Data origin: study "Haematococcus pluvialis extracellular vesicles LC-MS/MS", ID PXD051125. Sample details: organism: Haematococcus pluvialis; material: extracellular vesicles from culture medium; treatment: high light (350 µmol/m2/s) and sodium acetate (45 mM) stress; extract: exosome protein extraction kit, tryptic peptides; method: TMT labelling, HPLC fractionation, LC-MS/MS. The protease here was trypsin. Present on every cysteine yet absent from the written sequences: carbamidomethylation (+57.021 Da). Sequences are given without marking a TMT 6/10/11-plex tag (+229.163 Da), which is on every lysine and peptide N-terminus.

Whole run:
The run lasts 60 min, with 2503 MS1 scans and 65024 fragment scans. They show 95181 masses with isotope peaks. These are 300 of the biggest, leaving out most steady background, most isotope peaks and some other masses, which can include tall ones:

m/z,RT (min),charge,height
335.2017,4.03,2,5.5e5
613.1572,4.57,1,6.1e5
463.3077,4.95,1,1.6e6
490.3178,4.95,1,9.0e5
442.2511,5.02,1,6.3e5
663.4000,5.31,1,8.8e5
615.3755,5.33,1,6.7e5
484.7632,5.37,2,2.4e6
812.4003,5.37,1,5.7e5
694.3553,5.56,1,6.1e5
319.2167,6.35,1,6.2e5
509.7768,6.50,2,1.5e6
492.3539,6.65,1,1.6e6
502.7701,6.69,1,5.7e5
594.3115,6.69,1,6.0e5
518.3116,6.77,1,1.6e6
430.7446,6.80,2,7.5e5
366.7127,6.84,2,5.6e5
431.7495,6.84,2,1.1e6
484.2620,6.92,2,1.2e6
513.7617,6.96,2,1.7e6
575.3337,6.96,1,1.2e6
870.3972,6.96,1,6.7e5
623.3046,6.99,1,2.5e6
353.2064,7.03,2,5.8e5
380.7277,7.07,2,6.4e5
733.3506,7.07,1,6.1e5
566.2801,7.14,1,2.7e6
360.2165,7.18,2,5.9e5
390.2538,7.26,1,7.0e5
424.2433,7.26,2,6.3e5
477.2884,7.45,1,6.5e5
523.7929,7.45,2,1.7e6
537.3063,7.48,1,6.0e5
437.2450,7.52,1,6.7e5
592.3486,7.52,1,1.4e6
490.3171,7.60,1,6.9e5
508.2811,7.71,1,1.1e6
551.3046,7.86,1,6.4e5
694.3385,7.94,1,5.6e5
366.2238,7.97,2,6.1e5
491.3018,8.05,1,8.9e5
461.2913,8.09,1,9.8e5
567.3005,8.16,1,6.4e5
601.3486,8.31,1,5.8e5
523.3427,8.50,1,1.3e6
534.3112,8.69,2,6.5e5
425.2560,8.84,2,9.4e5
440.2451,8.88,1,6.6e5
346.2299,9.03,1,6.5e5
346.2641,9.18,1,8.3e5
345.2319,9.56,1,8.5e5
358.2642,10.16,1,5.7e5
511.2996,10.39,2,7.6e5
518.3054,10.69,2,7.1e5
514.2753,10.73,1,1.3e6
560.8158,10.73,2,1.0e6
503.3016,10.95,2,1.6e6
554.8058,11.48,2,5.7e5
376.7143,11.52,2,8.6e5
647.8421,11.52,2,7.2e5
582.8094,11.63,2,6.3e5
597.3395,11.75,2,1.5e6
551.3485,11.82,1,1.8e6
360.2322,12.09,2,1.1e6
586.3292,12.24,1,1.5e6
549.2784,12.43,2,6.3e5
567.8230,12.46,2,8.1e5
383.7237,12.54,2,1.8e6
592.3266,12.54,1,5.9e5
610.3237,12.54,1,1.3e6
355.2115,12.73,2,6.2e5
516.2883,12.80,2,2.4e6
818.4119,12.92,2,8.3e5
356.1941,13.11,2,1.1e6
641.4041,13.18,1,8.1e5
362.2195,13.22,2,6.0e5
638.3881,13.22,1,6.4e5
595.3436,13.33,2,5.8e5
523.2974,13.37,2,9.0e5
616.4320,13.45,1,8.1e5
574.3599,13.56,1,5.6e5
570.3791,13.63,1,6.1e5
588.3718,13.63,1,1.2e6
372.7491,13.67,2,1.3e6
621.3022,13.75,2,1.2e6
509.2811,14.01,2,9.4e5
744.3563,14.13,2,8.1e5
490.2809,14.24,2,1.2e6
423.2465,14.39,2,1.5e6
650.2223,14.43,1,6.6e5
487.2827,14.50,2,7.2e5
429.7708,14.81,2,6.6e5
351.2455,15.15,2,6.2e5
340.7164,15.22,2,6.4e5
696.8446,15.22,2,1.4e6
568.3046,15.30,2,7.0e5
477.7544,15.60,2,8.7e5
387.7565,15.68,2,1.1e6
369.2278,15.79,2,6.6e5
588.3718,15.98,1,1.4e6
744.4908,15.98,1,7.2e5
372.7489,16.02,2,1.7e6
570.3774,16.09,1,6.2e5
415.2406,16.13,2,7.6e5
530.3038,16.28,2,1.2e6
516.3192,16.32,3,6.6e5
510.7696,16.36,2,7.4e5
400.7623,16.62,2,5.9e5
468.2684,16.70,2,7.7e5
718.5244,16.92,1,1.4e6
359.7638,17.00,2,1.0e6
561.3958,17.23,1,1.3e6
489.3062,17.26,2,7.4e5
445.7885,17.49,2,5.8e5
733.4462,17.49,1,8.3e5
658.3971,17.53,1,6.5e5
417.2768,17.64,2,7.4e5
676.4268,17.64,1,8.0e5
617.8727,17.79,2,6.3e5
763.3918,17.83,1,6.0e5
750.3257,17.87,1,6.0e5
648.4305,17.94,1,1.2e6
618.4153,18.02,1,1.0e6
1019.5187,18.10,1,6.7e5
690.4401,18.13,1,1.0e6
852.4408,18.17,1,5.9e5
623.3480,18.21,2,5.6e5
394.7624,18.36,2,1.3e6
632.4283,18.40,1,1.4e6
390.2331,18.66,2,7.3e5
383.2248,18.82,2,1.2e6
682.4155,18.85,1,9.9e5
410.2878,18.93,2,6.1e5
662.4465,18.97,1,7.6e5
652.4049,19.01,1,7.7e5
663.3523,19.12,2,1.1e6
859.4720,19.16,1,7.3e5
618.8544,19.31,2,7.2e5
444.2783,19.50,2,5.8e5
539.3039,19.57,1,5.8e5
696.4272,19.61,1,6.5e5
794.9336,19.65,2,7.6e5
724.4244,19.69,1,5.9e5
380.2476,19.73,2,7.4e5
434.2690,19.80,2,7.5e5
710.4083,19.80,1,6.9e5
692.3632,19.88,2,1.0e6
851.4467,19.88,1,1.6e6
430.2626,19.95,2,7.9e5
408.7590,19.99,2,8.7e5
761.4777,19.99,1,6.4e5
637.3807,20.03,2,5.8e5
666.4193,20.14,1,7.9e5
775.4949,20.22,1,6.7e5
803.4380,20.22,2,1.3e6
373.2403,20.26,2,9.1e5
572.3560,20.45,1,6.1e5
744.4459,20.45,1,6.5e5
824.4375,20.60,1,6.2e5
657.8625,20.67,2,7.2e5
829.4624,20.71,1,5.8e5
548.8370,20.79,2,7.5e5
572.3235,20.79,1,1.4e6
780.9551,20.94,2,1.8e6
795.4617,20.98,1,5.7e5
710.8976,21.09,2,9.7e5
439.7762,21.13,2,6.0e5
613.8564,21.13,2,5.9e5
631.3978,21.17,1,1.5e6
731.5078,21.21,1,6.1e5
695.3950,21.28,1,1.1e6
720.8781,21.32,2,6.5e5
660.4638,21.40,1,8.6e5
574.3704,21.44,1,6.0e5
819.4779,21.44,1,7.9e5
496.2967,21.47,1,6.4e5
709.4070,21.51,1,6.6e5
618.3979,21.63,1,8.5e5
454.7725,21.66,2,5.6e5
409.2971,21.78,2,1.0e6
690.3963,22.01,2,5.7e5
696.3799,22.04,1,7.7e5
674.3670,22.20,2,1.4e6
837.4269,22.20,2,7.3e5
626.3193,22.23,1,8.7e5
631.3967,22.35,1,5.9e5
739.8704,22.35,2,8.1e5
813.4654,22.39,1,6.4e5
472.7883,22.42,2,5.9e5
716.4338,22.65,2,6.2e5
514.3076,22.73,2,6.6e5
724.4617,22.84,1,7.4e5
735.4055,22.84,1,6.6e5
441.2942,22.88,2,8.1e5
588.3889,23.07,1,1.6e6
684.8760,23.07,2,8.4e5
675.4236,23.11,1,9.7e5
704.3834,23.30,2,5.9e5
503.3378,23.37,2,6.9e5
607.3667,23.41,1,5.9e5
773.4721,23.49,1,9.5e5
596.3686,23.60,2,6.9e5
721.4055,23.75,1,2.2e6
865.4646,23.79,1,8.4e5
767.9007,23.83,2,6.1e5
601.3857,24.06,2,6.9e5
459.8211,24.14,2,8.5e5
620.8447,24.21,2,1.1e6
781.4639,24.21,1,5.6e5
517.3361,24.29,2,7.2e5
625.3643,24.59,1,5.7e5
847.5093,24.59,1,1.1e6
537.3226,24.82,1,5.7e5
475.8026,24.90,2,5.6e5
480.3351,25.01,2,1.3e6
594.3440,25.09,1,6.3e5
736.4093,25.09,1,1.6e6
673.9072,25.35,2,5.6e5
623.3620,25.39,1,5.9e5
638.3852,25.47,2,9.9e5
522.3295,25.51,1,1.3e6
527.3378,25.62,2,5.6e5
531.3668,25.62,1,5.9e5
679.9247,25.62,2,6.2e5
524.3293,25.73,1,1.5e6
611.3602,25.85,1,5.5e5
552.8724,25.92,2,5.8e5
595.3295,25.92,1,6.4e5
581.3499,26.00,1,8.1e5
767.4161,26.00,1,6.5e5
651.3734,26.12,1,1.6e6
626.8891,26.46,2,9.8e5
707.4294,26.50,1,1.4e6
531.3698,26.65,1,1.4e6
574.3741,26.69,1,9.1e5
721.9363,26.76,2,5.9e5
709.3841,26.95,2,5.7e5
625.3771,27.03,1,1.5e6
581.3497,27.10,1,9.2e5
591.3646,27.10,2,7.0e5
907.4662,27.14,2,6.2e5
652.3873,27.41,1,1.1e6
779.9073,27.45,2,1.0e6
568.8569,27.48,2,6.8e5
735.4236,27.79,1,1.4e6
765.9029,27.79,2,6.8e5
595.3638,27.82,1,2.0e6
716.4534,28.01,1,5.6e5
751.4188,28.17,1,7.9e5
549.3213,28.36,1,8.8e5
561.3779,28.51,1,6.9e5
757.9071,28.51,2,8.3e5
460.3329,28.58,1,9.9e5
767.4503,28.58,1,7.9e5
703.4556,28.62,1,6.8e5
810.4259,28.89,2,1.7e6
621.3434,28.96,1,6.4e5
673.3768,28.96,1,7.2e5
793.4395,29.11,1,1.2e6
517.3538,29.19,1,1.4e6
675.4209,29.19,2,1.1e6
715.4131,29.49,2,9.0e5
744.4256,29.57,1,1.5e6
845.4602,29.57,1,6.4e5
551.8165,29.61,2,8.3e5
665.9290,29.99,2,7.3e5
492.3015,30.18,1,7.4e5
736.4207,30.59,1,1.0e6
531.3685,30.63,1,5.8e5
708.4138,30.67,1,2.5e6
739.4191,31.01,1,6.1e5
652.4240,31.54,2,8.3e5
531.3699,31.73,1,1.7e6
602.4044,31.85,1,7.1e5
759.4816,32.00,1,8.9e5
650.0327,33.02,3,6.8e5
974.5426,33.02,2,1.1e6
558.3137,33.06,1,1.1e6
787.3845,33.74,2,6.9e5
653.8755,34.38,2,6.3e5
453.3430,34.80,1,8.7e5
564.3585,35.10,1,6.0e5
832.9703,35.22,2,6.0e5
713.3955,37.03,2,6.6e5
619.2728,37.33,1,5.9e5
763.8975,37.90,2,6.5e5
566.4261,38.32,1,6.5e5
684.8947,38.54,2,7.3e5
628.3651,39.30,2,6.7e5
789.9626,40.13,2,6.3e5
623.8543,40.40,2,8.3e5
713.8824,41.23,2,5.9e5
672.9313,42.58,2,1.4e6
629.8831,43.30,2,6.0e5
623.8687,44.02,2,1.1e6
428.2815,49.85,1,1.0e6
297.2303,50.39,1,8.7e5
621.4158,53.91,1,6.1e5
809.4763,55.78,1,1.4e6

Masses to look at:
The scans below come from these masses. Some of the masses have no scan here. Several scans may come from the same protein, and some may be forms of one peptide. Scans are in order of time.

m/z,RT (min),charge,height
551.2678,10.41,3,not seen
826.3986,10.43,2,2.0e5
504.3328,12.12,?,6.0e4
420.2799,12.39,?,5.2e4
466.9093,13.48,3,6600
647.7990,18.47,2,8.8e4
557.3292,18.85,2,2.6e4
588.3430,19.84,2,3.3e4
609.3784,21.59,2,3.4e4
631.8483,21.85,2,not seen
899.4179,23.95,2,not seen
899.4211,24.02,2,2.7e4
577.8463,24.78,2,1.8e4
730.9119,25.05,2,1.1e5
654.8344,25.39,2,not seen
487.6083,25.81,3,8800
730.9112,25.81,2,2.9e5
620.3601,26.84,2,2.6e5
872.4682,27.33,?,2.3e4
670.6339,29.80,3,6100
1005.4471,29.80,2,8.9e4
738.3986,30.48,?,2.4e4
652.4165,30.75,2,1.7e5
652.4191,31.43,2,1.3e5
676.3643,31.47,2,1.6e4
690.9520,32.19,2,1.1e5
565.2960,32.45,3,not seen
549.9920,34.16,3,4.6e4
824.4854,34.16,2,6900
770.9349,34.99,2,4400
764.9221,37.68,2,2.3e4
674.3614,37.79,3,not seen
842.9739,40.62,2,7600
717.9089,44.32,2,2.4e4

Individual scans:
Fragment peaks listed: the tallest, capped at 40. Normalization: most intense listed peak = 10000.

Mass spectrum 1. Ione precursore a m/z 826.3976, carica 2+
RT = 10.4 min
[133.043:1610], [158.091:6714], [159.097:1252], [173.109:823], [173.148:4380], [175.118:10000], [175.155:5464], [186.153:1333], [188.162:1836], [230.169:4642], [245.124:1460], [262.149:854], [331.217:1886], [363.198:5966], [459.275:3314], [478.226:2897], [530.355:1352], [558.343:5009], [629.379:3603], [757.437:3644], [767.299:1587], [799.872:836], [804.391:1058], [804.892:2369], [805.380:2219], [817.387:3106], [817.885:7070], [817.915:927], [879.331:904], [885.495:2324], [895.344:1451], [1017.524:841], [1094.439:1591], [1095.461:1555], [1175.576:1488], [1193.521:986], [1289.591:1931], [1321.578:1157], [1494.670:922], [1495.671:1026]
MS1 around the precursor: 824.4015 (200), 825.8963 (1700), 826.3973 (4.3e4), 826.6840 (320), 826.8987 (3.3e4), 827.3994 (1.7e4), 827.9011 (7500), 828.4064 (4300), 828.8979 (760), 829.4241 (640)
Top hit: TGAVAQQCEDTSR (0.99)
Annotation: 175.118 -> y1; 262.149 -> y2; 363.198 -> y3; 478.226 -> y4; 767.299 -> y6; 895.344 -> y7; 1094.439 -> y9; 1193.521 -> y10; 1321.578 -> y12; 331.217 -> b1; 459.275 -> b3; 558.343 -> b4; 629.379 -> b5; 757.437 -> b6; 885.495 -> b7; 1289.591 -> b10; 158.091 -> y1-17; 245.124 -> y2-17; 817.387 -> prec-18^2; 817.885 -> prec-17^2; 133.043 -> C(cam) immonium; 230.169 -> whole tag

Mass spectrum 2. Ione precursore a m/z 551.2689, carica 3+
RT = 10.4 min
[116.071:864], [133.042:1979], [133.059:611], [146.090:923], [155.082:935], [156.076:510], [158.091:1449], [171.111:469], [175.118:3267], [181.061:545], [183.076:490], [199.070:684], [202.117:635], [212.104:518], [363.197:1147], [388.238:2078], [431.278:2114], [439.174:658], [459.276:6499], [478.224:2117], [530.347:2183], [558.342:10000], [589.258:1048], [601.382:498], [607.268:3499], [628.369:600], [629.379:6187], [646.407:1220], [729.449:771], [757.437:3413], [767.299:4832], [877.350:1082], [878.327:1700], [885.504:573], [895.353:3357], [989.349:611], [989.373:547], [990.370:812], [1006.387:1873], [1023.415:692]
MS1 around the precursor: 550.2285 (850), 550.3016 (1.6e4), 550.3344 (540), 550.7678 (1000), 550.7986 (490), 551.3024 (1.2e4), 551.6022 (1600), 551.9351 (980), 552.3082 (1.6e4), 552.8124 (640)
The same neutral mass as scan 1, at another charge and at about the same time. The peaks in common include scan 1's b5, b6, b7, y1, y3, y4, y6 and y7.
Top hit: TGAVAQQCEDTSR (0.99)
Annotation: 175.118 -> y1; 363.197 -> y3; 478.224 -> y4; 607.268 -> y5; 767.299 -> y6; 895.353 -> y7; 1023.415 -> y8; 388.238 -> b2; 459.276 -> b3; 558.342 -> b4; 629.379 -> b5; 757.437 -> b6; 885.504 -> b7; 158.091 -> y1-17; 589.258 -> y5-18; 877.350 -> y7-18; 878.327 -> y7-17; 439.174 -> y7-18^2; 1006.387 -> y8-17; 431.278 -> a3; 530.347 -> a4; 601.382 -> a5; 171.111 -> internal-AV; 133.042 -> C(cam) immonium

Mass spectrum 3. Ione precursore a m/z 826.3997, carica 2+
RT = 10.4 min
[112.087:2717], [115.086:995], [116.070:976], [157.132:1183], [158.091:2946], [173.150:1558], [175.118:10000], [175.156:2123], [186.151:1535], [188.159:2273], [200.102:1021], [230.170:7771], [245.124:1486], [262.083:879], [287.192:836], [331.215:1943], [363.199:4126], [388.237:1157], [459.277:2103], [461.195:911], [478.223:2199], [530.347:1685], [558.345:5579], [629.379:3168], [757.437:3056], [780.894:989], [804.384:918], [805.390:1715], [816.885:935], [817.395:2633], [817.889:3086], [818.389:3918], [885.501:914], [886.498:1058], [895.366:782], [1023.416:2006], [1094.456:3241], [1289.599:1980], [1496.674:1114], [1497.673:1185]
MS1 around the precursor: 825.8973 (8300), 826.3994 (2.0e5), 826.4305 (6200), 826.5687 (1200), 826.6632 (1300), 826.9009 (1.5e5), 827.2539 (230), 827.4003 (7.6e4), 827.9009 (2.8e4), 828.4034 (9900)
The same neutral mass as scan 2, at another charge and at about the same time. The peaks in common include scan 2's b5, b6, b7, y1, y3, y4, y7 and y8.
Top hit: TGAVAQQCEDTSR (0.99)
Annotation: 175.118 -> y1; 363.199 -> y3; 478.223 -> y4; 895.366 -> y7; 1023.416 -> y8; 1094.456 -> y9; 331.215 -> b1; 388.237 -> b2; 459.277 -> b3; 558.345 -> b4; 629.379 -> b5; 757.437 -> b6; 885.501 -> b7; 1289.599 -> b10; 158.091 -> y1-17; 245.124 -> y2-17; 461.195 -> y4-17; 530.347 -> a4; 817.395 -> prec-18^2; 817.889 -> prec-17^2; 200.102 -> internal-AQ; 112.087 -> R-17 immonium; 230.170 -> whole tag; 818.389 -> prec-17^2+i

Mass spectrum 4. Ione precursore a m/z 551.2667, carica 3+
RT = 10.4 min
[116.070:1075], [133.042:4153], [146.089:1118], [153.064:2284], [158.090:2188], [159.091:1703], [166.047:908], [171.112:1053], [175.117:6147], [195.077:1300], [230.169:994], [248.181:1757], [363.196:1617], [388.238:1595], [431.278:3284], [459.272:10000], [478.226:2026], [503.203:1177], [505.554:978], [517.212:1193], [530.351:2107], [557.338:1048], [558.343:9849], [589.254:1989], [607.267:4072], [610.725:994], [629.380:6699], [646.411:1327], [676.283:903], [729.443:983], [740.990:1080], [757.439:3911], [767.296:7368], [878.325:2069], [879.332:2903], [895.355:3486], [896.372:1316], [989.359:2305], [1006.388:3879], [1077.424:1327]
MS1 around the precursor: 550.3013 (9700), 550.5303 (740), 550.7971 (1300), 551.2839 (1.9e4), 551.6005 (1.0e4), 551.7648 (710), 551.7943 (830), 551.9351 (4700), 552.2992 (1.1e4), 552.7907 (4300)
Same neutral mass as scan 1, at another charge and at about the same time. The peaks in common include scan 1's b4, b5, b6, y1, y3, y4, y6 and y7.
Top hit: TGAVAQQCEDTSR (0.99)
Annotation: 175.117 -> y1; 363.196 -> y3; 478.226 -> y4; 607.267 -> y5; 767.296 -> y6; 895.355 -> y7; 388.238 -> b2; 459.272 -> b3; 558.343 -> b4; 629.380 -> b5; 757.439 -> b6; 158.090 -> y1-17; 589.254 -> y5-18; 878.325 -> y7-17; 1006.388 -> y8-17; 503.203 -> y8-18^2; 1077.424 -> y9-17; 431.278 -> a3; 530.351 -> a4; 729.443 -> a6; 171.112 -> internal-AV; 133.042 -> C(cam) immonium; 230.169 -> whole tag

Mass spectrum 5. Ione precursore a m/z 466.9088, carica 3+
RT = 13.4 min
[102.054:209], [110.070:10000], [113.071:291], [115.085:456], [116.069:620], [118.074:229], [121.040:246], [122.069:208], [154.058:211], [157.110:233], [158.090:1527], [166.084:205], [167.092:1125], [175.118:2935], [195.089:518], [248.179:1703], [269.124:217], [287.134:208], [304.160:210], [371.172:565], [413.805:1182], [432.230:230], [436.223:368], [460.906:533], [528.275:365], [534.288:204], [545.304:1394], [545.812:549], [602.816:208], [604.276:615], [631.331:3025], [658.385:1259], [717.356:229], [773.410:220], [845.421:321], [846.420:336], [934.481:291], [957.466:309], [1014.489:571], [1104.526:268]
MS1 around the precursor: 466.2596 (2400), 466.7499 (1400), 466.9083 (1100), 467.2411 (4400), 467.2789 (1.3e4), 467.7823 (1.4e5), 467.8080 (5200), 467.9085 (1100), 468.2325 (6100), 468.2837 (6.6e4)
Top hit: HGDSDLQLER (0.99)
Annotation: 175.118 -> y1; 304.160 -> y2; 545.304 -> y4; 658.385 -> y5; 773.410 -> y6; 371.172 -> b5^2; 158.090 -> y1-17; 287.134 -> y2-17; 528.275 -> y4-17; 957.466 -> y8-18; 1014.489 -> y9-18; 460.906 -> prec-18^3; 102.054 -> E immonium; 110.070 -> H immonium

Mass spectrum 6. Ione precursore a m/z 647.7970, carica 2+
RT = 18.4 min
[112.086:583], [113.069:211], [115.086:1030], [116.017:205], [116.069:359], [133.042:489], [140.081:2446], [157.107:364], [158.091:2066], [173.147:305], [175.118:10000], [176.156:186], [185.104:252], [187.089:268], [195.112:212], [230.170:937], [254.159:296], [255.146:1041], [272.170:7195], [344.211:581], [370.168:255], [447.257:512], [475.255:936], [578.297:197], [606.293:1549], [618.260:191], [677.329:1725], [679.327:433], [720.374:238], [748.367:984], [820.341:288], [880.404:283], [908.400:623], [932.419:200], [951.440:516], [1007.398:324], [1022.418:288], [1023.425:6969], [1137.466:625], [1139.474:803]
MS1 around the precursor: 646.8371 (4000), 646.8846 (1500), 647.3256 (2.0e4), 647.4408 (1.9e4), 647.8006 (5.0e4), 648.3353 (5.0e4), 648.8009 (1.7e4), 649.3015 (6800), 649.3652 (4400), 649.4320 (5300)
Top hit: NMMCAADPR (0.90) or NMMACADPR (0.05)
These differ by one swap of neighbours.
Annotation for the leading candidate: 175.118 -> y1; 272.170 -> y2; 820.341 -> y7; 344.211 -> b1; 475.255 -> b2; 606.293 -> b3; 908.400 -> b6; 1023.425 -> b7; 157.107 -> y1-18; 158.091 -> y1-17; 254.159 -> y2-18; 255.146 -> y2-17; 370.168 -> y3-17; 447.257 -> a2; 578.297 -> a3; 880.404 -> a6; 112.086 -> R-17 immonium; 133.042 -> C(cam) immonium; 230.170 -> whole tag

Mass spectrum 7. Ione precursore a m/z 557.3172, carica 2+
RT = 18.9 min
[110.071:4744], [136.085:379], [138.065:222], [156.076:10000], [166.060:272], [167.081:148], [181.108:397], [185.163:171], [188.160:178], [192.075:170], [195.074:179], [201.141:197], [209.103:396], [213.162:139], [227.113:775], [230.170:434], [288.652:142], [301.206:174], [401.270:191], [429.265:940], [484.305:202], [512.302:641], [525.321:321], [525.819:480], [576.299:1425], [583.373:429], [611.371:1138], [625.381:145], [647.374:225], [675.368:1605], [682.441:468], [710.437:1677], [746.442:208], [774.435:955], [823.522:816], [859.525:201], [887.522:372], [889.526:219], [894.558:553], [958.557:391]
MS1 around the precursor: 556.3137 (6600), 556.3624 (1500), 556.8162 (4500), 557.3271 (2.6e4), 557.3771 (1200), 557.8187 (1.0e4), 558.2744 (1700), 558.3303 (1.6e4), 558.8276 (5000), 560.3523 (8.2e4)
Top hit: AQM[+15.9949]VVIAH (0.99)
Annotation: 156.076 -> y1; 227.113 -> y2; 301.206 -> b1; 429.265 -> b2; 576.299 -> b3; 675.368 -> b4; 774.435 -> b5; 887.522 -> b6; 958.557 -> b7; 138.065 -> y1-18; 209.103 -> y2-18; 512.302 -> b3-64; 611.371 -> b4-64; 710.437 -> b5-64; 823.522 -> b6-64; 894.558 -> b7-64; 401.270 -> a2; 647.374 -> a4; 746.442 -> a5; 859.525 -> a6; 525.321 -> prec-64^2; 110.071 -> H immonium; 230.170 -> whole tag

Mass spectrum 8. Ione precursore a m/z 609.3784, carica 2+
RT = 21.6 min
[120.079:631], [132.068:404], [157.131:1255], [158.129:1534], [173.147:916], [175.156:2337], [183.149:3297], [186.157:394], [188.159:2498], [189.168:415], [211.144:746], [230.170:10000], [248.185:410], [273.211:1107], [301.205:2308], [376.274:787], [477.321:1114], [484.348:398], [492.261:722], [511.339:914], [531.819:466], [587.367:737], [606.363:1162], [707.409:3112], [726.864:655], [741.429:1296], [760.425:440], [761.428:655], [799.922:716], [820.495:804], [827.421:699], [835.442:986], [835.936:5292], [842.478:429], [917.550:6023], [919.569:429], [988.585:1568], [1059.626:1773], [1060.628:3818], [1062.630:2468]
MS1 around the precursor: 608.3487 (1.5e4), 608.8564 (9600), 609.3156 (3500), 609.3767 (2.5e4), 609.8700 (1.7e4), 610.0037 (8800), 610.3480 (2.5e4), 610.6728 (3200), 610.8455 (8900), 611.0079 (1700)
Top hit: APITETK (0.99)
Annotation: 376.274 -> y1; 477.321 -> y2; 606.363 -> y3; 707.409 -> y4; 820.495 -> y5; 917.550 -> y6; 301.205 -> b1; 511.339 -> b3; 741.429 -> b5; 842.478 -> b6; 273.211 -> a1; 230.170 -> whole tag

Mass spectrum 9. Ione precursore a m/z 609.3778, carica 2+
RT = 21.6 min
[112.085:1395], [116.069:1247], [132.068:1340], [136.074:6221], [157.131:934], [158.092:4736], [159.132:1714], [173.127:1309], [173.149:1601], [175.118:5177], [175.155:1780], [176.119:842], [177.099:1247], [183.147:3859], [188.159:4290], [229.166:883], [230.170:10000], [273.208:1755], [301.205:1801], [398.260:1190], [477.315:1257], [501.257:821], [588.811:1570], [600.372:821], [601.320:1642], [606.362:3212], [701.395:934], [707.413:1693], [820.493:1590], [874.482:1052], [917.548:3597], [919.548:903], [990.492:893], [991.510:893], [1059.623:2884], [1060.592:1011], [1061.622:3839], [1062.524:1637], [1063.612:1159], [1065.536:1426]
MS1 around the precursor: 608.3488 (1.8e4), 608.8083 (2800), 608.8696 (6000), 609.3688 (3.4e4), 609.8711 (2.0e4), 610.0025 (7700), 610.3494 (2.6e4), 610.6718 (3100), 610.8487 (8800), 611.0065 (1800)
The same precursor as scan 8 and at about the same time. Shared peaks include that scan's b1, y2, y3, y4, y5 and y6.
Top hit: APITETK (0.95)
Annotation: 477.315 -> y2; 606.362 -> y3; 707.413 -> y4; 820.493 -> y5; 917.548 -> y6; 301.205 -> b1; 398.260 -> b2; 273.208 -> a1; 600.372 -> prec-18^2; 230.170 -> whole tag

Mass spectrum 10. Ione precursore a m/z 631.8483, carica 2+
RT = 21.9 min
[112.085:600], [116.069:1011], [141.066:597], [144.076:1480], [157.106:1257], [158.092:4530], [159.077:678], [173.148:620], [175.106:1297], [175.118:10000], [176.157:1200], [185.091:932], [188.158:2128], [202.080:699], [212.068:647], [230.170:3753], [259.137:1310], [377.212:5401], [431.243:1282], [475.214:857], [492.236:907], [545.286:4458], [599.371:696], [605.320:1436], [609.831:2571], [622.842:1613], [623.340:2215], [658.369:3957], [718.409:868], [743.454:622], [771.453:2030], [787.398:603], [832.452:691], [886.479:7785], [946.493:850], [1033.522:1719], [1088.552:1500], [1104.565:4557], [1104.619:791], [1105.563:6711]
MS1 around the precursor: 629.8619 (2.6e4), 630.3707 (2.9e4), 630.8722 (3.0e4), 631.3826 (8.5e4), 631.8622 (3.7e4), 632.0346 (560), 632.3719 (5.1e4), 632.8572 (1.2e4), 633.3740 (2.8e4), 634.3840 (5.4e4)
Top hit: SNNLLDTTR (0.99)
Annotation: 175.118 -> y1; 377.212 -> y3; 492.236 -> y4; 605.320 -> y5; 718.409 -> y6; 832.452 -> y7; 946.493 -> y8; 431.243 -> b2; 545.286 -> b3; 658.369 -> b4; 771.453 -> b5; 886.479 -> b6; 157.106 -> y1-18; 158.092 -> y1-17; 259.137 -> y2-17; 475.214 -> y4-17; 743.454 -> a5; 622.842 -> prec-18^2; 623.340 -> prec-17^2; 112.085 -> R-17 immonium; 230.170 -> whole tag

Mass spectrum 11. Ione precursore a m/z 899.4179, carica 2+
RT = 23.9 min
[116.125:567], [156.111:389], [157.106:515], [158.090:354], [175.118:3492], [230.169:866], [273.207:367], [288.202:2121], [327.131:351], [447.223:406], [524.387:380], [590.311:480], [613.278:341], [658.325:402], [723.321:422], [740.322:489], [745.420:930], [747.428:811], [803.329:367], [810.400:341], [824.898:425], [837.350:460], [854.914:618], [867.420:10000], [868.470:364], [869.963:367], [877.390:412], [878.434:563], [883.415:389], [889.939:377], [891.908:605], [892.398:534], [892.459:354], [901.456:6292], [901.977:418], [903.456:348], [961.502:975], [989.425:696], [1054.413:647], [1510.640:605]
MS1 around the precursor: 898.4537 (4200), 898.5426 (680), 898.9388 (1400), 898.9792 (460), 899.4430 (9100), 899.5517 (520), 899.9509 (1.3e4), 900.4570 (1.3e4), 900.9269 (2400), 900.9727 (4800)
Top hit: GCM[+15.9949]QDTDLSAADLR (0.90)
Annotation: 175.118 -> y1; 288.202 -> y2; 745.420 -> y7; 961.502 -> y9; 447.223 -> b2; 837.350 -> b5; 1510.640 -> b12; 158.090 -> y1-17; 989.425 -> b7-64; 867.420 -> prec-64^2; 230.169 -> whole tag

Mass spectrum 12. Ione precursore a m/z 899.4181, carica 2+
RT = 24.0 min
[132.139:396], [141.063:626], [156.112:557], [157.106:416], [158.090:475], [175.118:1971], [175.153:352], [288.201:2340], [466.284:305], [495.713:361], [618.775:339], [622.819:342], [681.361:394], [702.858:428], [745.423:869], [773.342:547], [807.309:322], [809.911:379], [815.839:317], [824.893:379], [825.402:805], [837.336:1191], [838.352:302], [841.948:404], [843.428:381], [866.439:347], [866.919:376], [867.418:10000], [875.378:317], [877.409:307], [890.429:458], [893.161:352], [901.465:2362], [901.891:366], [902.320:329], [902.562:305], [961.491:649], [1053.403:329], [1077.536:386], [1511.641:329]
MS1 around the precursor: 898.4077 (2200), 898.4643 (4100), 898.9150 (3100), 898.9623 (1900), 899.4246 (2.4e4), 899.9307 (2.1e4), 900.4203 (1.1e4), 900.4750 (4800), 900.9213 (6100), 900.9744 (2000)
Same precursor as scan 11 and at about the same time. Shared peaks include scan 11's b5, y1, y2, y7 and y9.
Top hit: GCM[+15.9949]QDTDLSAADLR (0.90)
Annotation: 175.118 -> y1; 288.201 -> y2; 745.423 -> y7; 961.491 -> y9; 1511.641 -> y13; 837.336 -> b5; 1053.403 -> b7; 157.106 -> y1-18; 158.090 -> y1-17; 843.428 -> y8-17; 773.342 -> b5-64; 867.418 -> prec-64^2

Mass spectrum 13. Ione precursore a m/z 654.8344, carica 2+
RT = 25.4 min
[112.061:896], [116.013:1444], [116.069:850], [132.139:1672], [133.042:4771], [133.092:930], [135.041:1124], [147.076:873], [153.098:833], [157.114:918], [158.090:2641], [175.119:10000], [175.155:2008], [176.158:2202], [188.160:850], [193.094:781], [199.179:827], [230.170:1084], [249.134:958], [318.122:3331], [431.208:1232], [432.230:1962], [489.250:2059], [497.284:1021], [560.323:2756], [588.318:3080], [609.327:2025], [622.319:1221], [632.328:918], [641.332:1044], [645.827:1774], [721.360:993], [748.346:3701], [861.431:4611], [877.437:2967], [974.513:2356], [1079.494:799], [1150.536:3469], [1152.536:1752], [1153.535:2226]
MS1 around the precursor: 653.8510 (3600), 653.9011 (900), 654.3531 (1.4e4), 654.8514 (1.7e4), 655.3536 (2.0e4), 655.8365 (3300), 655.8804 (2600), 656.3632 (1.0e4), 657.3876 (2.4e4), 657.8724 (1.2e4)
Top hit: SDGVCIICR (0.99)
Annotation: 175.119 -> y1; 877.437 -> y7; 432.230 -> b2; 489.250 -> b3; 588.318 -> b4; 748.346 -> b5; 861.431 -> b6; 974.513 -> b7; 158.090 -> y1-17; 318.122 -> y2-17; 431.208 -> y3-17; 560.323 -> a4; 645.827 -> prec-18^2; 133.042 -> C(cam) immonium; 230.170 -> whole tag

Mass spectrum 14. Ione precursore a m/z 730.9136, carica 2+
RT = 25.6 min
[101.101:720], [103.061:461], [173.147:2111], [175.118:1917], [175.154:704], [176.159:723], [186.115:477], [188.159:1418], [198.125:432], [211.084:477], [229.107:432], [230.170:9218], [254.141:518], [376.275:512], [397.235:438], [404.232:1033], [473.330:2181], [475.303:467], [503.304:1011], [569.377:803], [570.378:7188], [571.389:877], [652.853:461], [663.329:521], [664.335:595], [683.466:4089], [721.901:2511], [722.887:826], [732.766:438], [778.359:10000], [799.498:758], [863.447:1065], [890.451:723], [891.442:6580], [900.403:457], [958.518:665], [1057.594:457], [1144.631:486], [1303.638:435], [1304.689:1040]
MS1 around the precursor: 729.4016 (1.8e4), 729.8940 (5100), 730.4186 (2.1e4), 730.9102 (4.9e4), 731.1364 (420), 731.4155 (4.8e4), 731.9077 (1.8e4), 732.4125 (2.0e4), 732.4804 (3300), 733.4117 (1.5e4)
Top hit: SSVCDIPPK (0.99)
Annotation: 376.275 -> y1; 473.330 -> y2; 570.378 -> y3; 683.466 -> y4; 958.518 -> y6; 1057.594 -> y7; 1144.631 -> y8; 404.232 -> b2; 503.304 -> b3; 663.329 -> b4; 778.359 -> b5; 891.442 -> b6; 475.303 -> a3; 863.447 -> a6; 721.901 -> prec-18^2; 230.170 -> whole tag

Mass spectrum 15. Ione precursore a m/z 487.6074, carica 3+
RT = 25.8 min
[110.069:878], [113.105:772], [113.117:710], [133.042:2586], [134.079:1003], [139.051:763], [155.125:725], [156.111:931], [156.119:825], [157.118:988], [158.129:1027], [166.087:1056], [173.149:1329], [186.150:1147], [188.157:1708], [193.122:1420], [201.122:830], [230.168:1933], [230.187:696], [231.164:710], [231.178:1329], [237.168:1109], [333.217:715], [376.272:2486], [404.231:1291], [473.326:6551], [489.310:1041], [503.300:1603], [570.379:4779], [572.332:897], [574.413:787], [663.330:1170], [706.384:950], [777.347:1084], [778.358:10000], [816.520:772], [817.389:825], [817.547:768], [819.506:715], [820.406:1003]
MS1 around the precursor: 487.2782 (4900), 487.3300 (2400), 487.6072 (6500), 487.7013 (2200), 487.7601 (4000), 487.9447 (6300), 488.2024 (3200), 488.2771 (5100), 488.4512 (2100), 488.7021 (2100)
Same neutral mass as scan 14, in a different charge state and at about the same time. Recurring here: scan 14's b2, b3, b4, b5, y1, y2 and y3.
Top hit: SSVCDIPPK (0.99)
Annotation: 376.272 -> y1; 473.326 -> y2; 237.168 -> y2^2; 570.379 -> y3; 404.231 -> b2; 503.300 -> b3; 663.330 -> b4; 778.358 -> b5; 133.042 -> C(cam) immonium; 230.168 -> whole tag

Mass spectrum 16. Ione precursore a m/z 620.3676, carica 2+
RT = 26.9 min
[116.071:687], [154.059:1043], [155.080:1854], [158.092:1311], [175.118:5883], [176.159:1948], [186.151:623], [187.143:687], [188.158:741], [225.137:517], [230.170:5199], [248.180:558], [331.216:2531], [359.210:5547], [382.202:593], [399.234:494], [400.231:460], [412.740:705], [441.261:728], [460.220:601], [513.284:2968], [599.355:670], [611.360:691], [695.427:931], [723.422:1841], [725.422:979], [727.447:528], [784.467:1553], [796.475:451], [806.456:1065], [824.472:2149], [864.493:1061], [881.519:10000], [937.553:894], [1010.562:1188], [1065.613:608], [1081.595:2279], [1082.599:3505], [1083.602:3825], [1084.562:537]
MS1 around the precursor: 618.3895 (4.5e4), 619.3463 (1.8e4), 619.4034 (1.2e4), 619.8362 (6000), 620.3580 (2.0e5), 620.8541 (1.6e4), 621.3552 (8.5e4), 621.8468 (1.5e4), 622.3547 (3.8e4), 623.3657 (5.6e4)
Top hit: EPGPLTLQR (0.99)
Annotation: 175.118 -> y1; 727.447 -> y6; 784.467 -> y7; 881.519 -> y8; 441.261 -> y8^2; 359.210 -> b1; 513.284 -> b3; 723.422 -> b5; 824.472 -> b6; 937.553 -> b7; 1065.613 -> b8; 158.092 -> y1-17; 399.234 -> y3-17; 864.493 -> y8-17; 806.456 -> b6-18; 331.216 -> a1; 695.427 -> a5; 796.475 -> a6; 611.360 -> prec-18^2; 155.080 -> internal-PG; 230.170 -> whole tag

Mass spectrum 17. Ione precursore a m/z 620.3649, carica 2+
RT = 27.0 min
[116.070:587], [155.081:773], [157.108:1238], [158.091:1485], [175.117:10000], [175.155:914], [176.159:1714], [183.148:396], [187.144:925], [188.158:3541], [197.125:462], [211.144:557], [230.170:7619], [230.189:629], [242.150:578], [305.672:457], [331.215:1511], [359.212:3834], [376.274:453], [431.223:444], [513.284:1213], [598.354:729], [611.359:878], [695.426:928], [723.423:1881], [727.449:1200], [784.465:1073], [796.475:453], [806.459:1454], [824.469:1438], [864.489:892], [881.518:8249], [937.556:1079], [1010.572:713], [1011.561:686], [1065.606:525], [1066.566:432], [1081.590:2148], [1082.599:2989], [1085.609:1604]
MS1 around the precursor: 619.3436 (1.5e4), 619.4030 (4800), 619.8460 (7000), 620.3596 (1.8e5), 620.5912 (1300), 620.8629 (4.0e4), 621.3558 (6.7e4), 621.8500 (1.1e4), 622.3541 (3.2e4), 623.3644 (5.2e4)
Same precursor as scan 16 and at about the same time. Recurring here: scan 16's b5, b6, b7, b8, y1, y6, y7 and y8.
Top hit: EPGPLTLQR (0.99)
Annotation: 175.117 -> y1; 727.449 -> y6; 784.465 -> y7; 881.518 -> y8; 359.212 -> b1; 513.284 -> b3; 723.423 -> b5; 824.469 -> b6; 937.556 -> b7; 1065.606 -> b8; 157.108 -> y1-18; 158.091 -> y1-17; 864.489 -> y8-17; 806.459 -> b6-18; 331.215 -> a1; 695.426 -> a5; 796.475 -> a6; 611.359 -> prec-18^2; 155.081 -> internal-PG; 183.148 -> internal-PL-28; 211.144 -> internal-PL; 242.150 -> internal-LQ; 230.170 -> whole tag

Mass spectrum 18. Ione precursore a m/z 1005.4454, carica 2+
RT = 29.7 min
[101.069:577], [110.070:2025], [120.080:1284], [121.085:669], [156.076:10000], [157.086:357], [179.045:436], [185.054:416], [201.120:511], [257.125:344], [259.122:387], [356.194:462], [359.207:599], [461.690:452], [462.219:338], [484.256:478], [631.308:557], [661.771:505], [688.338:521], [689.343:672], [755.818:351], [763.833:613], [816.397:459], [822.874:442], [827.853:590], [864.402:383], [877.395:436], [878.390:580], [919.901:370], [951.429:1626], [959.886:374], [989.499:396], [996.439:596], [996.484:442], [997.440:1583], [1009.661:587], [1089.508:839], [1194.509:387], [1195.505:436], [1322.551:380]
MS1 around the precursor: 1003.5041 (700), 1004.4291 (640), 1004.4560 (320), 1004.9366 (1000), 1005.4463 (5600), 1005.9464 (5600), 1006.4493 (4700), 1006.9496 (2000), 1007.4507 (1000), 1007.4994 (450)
Top hit: EAESCDCLQGFQVTH (0.99)
Annotation: 156.076 -> y1; 257.125 -> y2; 356.194 -> y3; 484.256 -> y4; 631.308 -> y5; 688.338 -> y6; 816.397 -> y7; 1089.508 -> y9; 359.207 -> b1; 1194.509 -> b8; 1322.551 -> b9; 996.439 -> prec-18^2; 110.070 -> H immonium; 120.080 -> F immonium; 1195.505 -> b8+i

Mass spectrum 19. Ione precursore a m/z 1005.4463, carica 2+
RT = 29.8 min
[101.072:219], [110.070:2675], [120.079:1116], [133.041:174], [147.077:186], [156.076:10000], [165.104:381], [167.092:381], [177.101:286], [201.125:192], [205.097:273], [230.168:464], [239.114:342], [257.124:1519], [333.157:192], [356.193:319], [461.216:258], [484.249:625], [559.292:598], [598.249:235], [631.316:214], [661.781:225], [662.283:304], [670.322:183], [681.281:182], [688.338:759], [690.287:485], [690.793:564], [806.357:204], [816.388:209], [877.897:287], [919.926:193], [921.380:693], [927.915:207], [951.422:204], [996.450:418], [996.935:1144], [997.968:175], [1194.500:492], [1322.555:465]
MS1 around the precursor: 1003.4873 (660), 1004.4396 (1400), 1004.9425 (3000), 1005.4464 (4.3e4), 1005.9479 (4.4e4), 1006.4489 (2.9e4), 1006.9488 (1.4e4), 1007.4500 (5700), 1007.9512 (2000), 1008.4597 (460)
The same precursor as scan 18 and at about the same time. Recurring here: scan 18's b9, y1, y2, y3, y4, y5, y6 and y7.
Top hit: EAESCDCLQGFQVTH (0.99)
Annotation: 156.076 -> y1; 257.124 -> y2; 356.193 -> y3; 484.249 -> y4; 631.316 -> y5; 688.338 -> y6; 816.388 -> y7; 559.292 -> b3; 806.357 -> b5; 921.380 -> b6; 1194.500 -> b8; 1322.555 -> b9; 239.114 -> y2-18; 670.322 -> y6-18; 996.450 -> prec-18^2; 996.935 -> prec-17^2; 177.101 -> internal-GF-28; 201.125 -> internal-VT; 205.097 -> internal-GF; 333.157 -> internal-QGF; 461.216 -> internal-QGFQ; 101.072 -> Q immonium; 110.070 -> H immonium; 120.079 -> F immonium; 133.041 -> C(cam) immonium; 230.168 -> whole tag

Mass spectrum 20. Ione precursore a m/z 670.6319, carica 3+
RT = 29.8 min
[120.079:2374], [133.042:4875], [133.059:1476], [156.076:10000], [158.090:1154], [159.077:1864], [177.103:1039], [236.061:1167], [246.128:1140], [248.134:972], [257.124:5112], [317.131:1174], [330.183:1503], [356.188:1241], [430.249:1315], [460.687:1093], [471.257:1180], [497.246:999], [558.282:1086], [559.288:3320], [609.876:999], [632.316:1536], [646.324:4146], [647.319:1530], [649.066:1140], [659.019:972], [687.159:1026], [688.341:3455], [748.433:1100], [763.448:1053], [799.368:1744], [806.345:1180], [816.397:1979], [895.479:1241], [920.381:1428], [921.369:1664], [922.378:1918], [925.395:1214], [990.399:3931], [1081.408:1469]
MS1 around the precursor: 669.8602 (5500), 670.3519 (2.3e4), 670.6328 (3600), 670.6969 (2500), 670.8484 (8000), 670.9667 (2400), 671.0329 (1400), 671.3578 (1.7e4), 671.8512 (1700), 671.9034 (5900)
Same neutral mass as scan 18, in a different charge state and at about the same time. Recurring here: scan 18's y1, y2, y3, y6 and y7.
Top hit: EAESCDCLQGFQVTH (0.99)
Annotation: 156.076 -> y1; 257.124 -> y2; 356.188 -> y3; 688.341 -> y6; 816.397 -> y7; 430.249 -> b2; 559.288 -> b3; 646.324 -> b4; 806.345 -> b5; 921.369 -> b6; 1081.408 -> b7; 799.368 -> y7-17; 120.079 -> F immonium; 133.042 -> C(cam) immonium; 922.378 -> b6+i

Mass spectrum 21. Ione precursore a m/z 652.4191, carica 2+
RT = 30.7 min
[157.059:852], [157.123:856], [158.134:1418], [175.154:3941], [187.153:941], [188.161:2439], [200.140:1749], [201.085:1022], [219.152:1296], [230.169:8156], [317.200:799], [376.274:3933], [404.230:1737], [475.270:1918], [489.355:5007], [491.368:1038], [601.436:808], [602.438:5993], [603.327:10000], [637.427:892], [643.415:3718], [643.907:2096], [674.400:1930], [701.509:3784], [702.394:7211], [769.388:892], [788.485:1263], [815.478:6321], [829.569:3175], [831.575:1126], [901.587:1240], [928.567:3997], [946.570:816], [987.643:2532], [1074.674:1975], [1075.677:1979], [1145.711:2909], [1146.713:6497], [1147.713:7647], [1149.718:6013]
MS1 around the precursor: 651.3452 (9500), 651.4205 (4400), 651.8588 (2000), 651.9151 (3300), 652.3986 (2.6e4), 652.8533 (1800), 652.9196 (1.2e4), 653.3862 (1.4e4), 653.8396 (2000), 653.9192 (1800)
Top hit: SSAQVLLK (0.99)
Annotation: 376.274 -> y1; 489.355 -> y2; 602.438 -> y3; 701.509 -> y4; 829.569 -> y5; 987.643 -> y7; 317.200 -> b1; 404.230 -> b2; 475.270 -> b3; 603.327 -> b4; 702.394 -> b5; 815.478 -> b6; 928.567 -> b7; 674.400 -> a5; 643.415 -> prec-18^2; 643.907 -> prec-17^2; 230.169 -> whole tag

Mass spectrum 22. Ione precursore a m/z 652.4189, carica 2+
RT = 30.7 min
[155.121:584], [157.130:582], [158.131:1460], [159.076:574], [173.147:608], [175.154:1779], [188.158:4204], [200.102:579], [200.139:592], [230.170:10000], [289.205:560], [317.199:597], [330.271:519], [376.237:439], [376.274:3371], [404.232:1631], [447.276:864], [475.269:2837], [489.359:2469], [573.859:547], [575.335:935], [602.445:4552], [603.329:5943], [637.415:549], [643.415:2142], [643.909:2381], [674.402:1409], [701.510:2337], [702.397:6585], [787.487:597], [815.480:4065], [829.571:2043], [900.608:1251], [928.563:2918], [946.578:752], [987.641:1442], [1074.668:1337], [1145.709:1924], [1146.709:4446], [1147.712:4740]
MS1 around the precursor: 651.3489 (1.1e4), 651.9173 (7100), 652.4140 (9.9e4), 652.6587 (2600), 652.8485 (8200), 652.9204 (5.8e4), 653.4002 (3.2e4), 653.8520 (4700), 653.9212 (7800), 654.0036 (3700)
The same precursor as scan 21 and at about the same time. The peaks in common include that scan's b6, b7, y1, y2, y3, y4, y5 and y7.
Top hit: SSAQVLLK (0.99)
Annotation: 376.274 -> y1; 489.359 -> y2; 602.445 -> y3; 701.510 -> y4; 829.571 -> y5; 900.608 -> y6; 987.641 -> y7; 317.199 -> b1; 404.232 -> b2; 475.269 -> b3; 603.329 -> b4; 702.397 -> b5; 815.480 -> b6; 928.563 -> b7; 289.205 -> a1; 376.237 -> a2; 447.276 -> a3; 575.335 -> a4; 674.402 -> a5; 787.487 -> a6; 643.415 -> prec-18^2; 643.909 -> prec-17^2; 159.076 -> internal-SA; 200.102 -> internal-AQ; 230.170 -> whole tag

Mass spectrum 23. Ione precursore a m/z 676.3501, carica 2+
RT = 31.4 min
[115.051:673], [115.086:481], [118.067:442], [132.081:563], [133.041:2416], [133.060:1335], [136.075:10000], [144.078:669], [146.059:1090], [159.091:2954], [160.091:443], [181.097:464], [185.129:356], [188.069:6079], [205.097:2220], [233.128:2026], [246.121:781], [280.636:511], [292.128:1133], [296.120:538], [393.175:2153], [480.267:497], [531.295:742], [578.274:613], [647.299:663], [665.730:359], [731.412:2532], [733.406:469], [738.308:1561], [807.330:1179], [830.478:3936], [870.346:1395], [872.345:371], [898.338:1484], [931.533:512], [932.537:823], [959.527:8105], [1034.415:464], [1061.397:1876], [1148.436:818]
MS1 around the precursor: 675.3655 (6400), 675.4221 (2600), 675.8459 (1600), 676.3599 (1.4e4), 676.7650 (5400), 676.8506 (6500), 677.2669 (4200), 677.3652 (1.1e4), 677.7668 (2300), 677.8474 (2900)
Top hit: VSDTVVEPYN (0.99)
Annotation: 133.060 -> y1; 296.120 -> y2; 393.175 -> y3; 531.295 -> b3; 731.412 -> b5; 830.478 -> b6; 959.527 -> b7; 136.075 -> Y immonium

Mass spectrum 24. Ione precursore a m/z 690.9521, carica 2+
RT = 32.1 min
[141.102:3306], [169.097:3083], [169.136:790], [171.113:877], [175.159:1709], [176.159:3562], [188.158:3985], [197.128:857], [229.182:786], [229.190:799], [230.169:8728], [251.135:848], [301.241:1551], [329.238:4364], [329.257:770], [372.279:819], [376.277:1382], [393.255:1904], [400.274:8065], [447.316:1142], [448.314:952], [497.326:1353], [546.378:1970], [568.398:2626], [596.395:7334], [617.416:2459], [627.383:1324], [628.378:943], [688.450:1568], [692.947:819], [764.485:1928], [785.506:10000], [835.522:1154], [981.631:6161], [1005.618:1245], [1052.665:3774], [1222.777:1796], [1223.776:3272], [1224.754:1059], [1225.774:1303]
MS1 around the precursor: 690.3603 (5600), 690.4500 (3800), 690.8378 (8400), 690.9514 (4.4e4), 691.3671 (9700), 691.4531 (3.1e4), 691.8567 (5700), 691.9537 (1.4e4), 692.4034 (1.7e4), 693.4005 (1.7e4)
Top hit: VAPVPAAVAK (0.99)
Annotation: 376.277 -> y1; 447.316 -> y2; 546.378 -> y3; 617.416 -> y4; 688.450 -> y5; 785.506 -> y6; 393.255 -> y6^2; 981.631 -> y8; 1052.665 -> y9; 329.238 -> b1; 400.274 -> b2; 497.326 -> b3; 596.395 -> b4; 764.485 -> b6; 835.522 -> b7; 1005.618 -> b9; 301.241 -> a1; 372.279 -> a2; 568.398 -> a4; 141.102 -> internal-AP-28; 169.097 -> internal-AP; 171.113 -> internal-AV; 197.128 -> internal-PV; 230.169 -> whole tag

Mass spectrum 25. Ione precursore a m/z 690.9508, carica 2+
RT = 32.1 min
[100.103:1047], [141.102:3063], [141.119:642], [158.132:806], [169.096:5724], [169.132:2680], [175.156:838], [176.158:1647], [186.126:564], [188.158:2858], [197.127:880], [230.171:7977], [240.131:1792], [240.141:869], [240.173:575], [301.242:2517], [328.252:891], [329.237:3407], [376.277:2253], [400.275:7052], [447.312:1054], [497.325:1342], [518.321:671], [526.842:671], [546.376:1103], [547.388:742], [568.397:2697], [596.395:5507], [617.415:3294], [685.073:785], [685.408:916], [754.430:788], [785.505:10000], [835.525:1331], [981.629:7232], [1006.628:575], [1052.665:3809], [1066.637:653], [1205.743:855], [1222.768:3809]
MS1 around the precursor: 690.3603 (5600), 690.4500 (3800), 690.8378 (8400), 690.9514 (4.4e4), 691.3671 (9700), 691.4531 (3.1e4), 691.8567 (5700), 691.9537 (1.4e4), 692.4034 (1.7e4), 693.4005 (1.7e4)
The same precursor as scan 24 and at about the same time. The peaks in common include that scan's b7, y1, y2, y3, y4, y6, y8 and y9.
Top hit: VAPVPAAVAK (0.99)
Annotation: 376.277 -> y1; 447.312 -> y2; 546.376 -> y3; 617.415 -> y4; 785.505 -> y6; 981.629 -> y8; 1052.665 -> y9; 526.842 -> y9^2; 329.237 -> b1; 400.275 -> b2; 497.325 -> b3; 596.395 -> b4; 835.525 -> b7; 518.321 -> y9-17^2; 301.242 -> a1; 568.397 -> a4; 141.102 -> internal-AP-28; 169.096 -> internal-AP; 169.132 -> internal-PV-28; 197.127 -> internal-PV; 230.171 -> whole tag

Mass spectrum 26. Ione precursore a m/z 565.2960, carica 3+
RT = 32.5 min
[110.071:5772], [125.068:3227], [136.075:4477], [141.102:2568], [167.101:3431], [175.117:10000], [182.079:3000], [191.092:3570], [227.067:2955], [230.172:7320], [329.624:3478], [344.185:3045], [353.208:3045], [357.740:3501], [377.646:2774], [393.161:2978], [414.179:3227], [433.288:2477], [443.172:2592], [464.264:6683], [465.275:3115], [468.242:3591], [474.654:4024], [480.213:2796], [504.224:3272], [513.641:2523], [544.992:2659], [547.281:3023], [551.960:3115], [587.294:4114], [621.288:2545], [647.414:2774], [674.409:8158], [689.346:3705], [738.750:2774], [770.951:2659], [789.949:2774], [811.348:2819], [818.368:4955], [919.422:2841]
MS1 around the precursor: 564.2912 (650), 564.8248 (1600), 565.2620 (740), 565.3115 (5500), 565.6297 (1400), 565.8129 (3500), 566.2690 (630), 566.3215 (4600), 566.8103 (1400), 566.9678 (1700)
Top hit: SFPLTTEDYVHR (0.99)
Annotation: 175.117 -> y1; 689.346 -> y5; 818.368 -> y6; 919.422 -> y7; 464.264 -> b2; 674.409 -> b4; 110.071 -> H immonium; 136.075 -> Y immonium

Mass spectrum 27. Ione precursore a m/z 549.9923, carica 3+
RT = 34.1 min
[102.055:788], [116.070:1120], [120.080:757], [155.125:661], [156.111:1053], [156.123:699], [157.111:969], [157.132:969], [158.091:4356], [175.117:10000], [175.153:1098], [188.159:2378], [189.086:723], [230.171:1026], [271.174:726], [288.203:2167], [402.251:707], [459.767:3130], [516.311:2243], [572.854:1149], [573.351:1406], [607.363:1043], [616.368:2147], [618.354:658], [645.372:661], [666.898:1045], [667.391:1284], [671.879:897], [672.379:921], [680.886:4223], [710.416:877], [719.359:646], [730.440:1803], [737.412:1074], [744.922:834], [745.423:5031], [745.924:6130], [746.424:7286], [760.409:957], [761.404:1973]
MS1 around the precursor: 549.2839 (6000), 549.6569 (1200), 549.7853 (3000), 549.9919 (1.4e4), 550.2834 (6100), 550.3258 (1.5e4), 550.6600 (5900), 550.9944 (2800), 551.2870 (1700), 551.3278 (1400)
Top hit: SKEDILSEIR (0.99)
Annotation: 175.117 -> y1; 288.203 -> y2; 730.440 -> y6; 402.251 -> b3^2; 459.767 -> b4^2; 516.311 -> b5^2; 572.854 -> b6^2; 616.368 -> b7^2; 680.886 -> b8^2; 158.091 -> y1-17; 271.174 -> y2-17; 607.363 -> b7-18^2; 671.879 -> b8-18^2; 672.379 -> b8-17^2; 102.055 -> E immonium; 230.171 -> whole tag; 573.351 -> b6^2+i

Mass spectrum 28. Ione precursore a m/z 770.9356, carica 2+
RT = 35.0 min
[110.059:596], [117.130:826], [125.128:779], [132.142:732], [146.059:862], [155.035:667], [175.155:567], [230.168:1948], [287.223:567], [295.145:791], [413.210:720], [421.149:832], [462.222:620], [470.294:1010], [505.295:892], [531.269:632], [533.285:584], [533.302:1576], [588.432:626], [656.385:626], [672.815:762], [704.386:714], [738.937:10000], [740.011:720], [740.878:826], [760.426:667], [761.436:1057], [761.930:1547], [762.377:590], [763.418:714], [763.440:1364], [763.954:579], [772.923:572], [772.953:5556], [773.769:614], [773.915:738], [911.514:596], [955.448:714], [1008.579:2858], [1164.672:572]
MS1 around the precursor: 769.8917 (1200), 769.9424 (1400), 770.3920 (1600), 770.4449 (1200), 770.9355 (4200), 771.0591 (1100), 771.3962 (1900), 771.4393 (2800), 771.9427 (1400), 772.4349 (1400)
Top hit: M[+15.9949]GVPYCIVK (0.98)
Annotation: 588.432 -> y3; 1008.579 -> y6; 1164.672 -> y8; 533.302 -> b3; 738.937 -> prec-64^2; 761.930 -> prec-18^2

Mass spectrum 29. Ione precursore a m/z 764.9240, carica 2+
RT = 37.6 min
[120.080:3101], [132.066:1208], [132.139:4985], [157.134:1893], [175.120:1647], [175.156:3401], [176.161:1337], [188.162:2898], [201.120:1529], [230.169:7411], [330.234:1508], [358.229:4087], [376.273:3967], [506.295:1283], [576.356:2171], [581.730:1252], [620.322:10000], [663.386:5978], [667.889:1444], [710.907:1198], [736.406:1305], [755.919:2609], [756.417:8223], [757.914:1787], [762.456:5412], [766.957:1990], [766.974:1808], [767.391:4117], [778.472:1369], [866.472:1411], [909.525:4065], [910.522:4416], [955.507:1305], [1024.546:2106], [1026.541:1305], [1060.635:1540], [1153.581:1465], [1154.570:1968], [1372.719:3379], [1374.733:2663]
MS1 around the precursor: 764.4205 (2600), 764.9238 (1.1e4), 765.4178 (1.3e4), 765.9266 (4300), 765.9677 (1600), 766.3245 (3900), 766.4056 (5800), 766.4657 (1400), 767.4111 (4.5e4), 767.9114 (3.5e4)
Top hit: QFDFVSAEK (0.99)
Annotation: 376.273 -> y1; 576.356 -> y3; 663.386 -> y4; 762.456 -> y5; 909.525 -> y6; 358.229 -> b1; 620.322 -> b3; 767.391 -> b4; 866.472 -> b5; 1024.546 -> b7; 1153.581 -> b8; 330.234 -> a1; 755.919 -> prec-18^2; 756.417 -> prec-17^2; 120.080 -> F immonium; 230.169 -> whole tag; 910.522 -> y6+i

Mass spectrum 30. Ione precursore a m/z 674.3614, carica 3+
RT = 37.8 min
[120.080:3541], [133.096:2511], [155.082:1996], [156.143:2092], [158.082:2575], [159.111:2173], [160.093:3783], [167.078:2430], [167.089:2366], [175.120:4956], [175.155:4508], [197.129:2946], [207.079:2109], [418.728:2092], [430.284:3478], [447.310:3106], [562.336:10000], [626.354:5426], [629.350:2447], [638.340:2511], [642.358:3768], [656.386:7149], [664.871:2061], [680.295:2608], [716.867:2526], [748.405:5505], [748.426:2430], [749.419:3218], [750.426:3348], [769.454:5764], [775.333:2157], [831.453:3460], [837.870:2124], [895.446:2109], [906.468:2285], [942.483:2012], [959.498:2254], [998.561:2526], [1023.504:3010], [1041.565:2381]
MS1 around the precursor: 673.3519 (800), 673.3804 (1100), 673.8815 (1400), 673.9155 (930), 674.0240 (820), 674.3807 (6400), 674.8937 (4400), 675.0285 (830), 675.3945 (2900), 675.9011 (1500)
Top hit: TVPELTQQM[+15.9949]WDAK (0.99)
Annotation: 447.310 -> y2; 562.336 -> y3; 748.426 -> y4; 895.446 -> y5; 1023.504 -> y6; 430.284 -> b2; 656.386 -> b4; 769.454 -> b5; 998.561 -> b7; 831.453 -> y5-64

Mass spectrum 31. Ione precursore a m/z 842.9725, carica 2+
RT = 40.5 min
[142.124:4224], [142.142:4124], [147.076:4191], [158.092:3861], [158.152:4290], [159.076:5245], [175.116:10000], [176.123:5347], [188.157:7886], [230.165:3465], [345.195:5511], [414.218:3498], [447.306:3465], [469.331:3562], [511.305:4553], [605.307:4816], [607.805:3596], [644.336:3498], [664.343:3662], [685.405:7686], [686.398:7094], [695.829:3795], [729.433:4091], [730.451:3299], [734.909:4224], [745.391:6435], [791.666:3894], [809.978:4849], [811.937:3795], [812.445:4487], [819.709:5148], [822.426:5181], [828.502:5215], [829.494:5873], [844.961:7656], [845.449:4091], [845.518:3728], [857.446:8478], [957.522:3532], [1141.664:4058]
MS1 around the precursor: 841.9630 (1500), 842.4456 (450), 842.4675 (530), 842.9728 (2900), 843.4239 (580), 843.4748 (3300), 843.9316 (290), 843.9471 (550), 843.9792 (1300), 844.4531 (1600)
Top hit: DSLLAVGDSAAPALR (0.90)
Annotation: 175.116 -> y1; 685.405 -> y7; 857.446 -> y9; 345.195 -> b1; 729.433 -> b5; 828.502 -> b6; 158.092 -> y1-17; 414.218 -> b2-18

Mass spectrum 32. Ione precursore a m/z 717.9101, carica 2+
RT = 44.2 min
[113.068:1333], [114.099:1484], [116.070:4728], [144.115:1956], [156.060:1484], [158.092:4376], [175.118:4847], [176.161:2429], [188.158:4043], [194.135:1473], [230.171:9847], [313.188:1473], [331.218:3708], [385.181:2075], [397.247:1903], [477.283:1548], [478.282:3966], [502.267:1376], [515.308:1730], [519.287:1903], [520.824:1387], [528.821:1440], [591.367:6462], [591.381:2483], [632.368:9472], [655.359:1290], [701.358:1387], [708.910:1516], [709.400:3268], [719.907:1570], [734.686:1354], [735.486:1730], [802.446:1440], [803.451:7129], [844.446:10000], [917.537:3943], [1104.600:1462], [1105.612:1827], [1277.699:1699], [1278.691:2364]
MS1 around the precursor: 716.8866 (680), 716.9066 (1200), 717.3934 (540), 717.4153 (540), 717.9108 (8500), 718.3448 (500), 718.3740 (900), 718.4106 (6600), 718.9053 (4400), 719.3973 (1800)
Top hit: TFIPDIVSASR (0.99)
Annotation: 175.118 -> y1; 519.287 -> y5; 632.368 -> y6; 844.446 -> y8; 1104.600 -> y10; 331.218 -> b1; 478.282 -> b2; 591.367 -> b3; 803.451 -> b5; 158.092 -> y1-17; 502.267 -> y5-17; 708.910 -> prec-18^2; 709.400 -> prec-17^2; 230.171 -> whole tag; 1105.612 -> y10+i

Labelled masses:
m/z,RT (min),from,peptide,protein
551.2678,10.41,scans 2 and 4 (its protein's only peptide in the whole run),TGAVAQQCEDTSR,Uncharacterized protein (A0A699ZYT4) (rests on one peptide)
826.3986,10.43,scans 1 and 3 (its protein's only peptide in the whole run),TGAVAQQCEDTSR,Uncharacterized protein (A0A699ZYT4) (rests on one peptide)
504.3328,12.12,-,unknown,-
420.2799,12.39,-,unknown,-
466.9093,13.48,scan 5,HGDSDLQLER,Tubulin beta chain (A0A699ZQE8)
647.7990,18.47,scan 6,NMMCAADPR,Tubulin beta chain (A0A699ZQE8)
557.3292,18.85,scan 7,AQM[+15.9949]VVIAH,60S ribosomal protein L7a (A0A699ZIX3)
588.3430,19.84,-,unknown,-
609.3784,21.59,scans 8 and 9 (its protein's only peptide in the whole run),APITETK,cGMP-dependent protein kinase (A0A699Z464) (rests on one peptide)
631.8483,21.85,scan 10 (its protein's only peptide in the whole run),SNNLLDTTR,Epimerase domain-containing protein (A0A699YME3) (rests on one peptide)
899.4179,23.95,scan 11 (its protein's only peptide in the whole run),GCM[+15.9949]QDTDLSAADLR,Pyruvate phosphate dikinase AMP/ATP-binding domain-containing protein (A0A699YS09) (rests on one peptide)
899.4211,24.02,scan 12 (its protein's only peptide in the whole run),GCM[+15.9949]QDTDLSAADLR,Pyruvate phosphate dikinase AMP/ATP-binding domain-containing protein (A0A699YS09) (rests on one peptide)
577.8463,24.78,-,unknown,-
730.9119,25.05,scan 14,SSVCDIPPK,Tubulin beta chain (A0A699ZQE8)
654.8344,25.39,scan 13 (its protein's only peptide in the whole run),SDGVCIICR,RING-type E3 ubiquitin transferase (A0A699ZC93) (rests on one peptide)
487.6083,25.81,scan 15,SSVCDIPPK,Tubulin beta chain (A0A699ZQE8)
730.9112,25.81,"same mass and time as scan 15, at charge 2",SSVCDIPPK,Tubulin beta chain (A0A699ZQE8)
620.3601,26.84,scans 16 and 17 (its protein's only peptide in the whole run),EPGPLTLQR,Methyltransf_21 domain-containing protein (A0A699Z9L2) (rests on one peptide)
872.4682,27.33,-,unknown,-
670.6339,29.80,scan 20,EAESCDCLQGFQVTH,Tubulin beta chain (A0A699ZQE8)
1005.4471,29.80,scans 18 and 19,EAESCDCLQGFQVTH,Tubulin beta chain (A0A699ZQE8)
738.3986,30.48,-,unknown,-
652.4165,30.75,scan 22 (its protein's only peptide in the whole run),SSAQVLLK,Aldo_ket_red domain-containing protein (A0A699YHN3) (rests on one peptide)
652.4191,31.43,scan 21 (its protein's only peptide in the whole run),SSAQVLLK,Aldo_ket_red domain-containing protein (A0A699YHN3) (rests on one peptide)
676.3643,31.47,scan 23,VSDTVVEPYN,Tubulin beta chain (A0A699ZQE8)
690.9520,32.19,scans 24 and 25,VAPVPAAVAK,60S ribosomal protein L7a (A0A699ZIX3)
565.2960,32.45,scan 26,SFPLTTEDYVHR,RNA helicase (A0A699YXN6)
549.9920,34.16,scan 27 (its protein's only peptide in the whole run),SKEDILSEIR,TPT domain-containing protein (A0A699Z837) (rests on one peptide)
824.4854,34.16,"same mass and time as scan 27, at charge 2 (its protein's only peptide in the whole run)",SKEDILSEIR,TPT domain-containing protein (A0A699Z837) (rests on one peptide)
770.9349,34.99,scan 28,M[+15.9949]GVPYCIVK,60S ribosomal protein L7a (A0A699ZIX3)
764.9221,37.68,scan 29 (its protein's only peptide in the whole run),QFDFVSAEK,PMSR domain-containing protein (A0A6A0ADB8) (rests on one peptide)
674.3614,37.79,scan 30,TVPELTQQM[+15.9949]WDAK,Tubulin beta chain (A0A699ZQE8)
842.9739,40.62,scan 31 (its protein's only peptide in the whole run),DSLLAVGDSAAPALR,Uncharacterized protein (A0A699ZUT4) (rests on one peptide)
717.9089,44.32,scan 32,TFIPDIVSASR,Exportin-1 (A0A699YBP4)

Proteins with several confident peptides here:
- Scans 5, 6, 14, 15, 18, 19, 20, 23 and 30: 6 peptides of Tubulin beta chain (HaLaN_21930, A0A699ZQE8, Haematococcus lacustris). These scans cover residues 37-46, 123-137, 175-184, 285-306 and 351-359 of its 423 residues.
- Scans 7, 24, 25 and 28: 3 peptides of 60S ribosomal protein L7a (HaLaN_19324, A0A699ZIX3, Haematococcus lacustris). These scans cover residues 7-16, 137-144 and 162-170 of its 250 residues.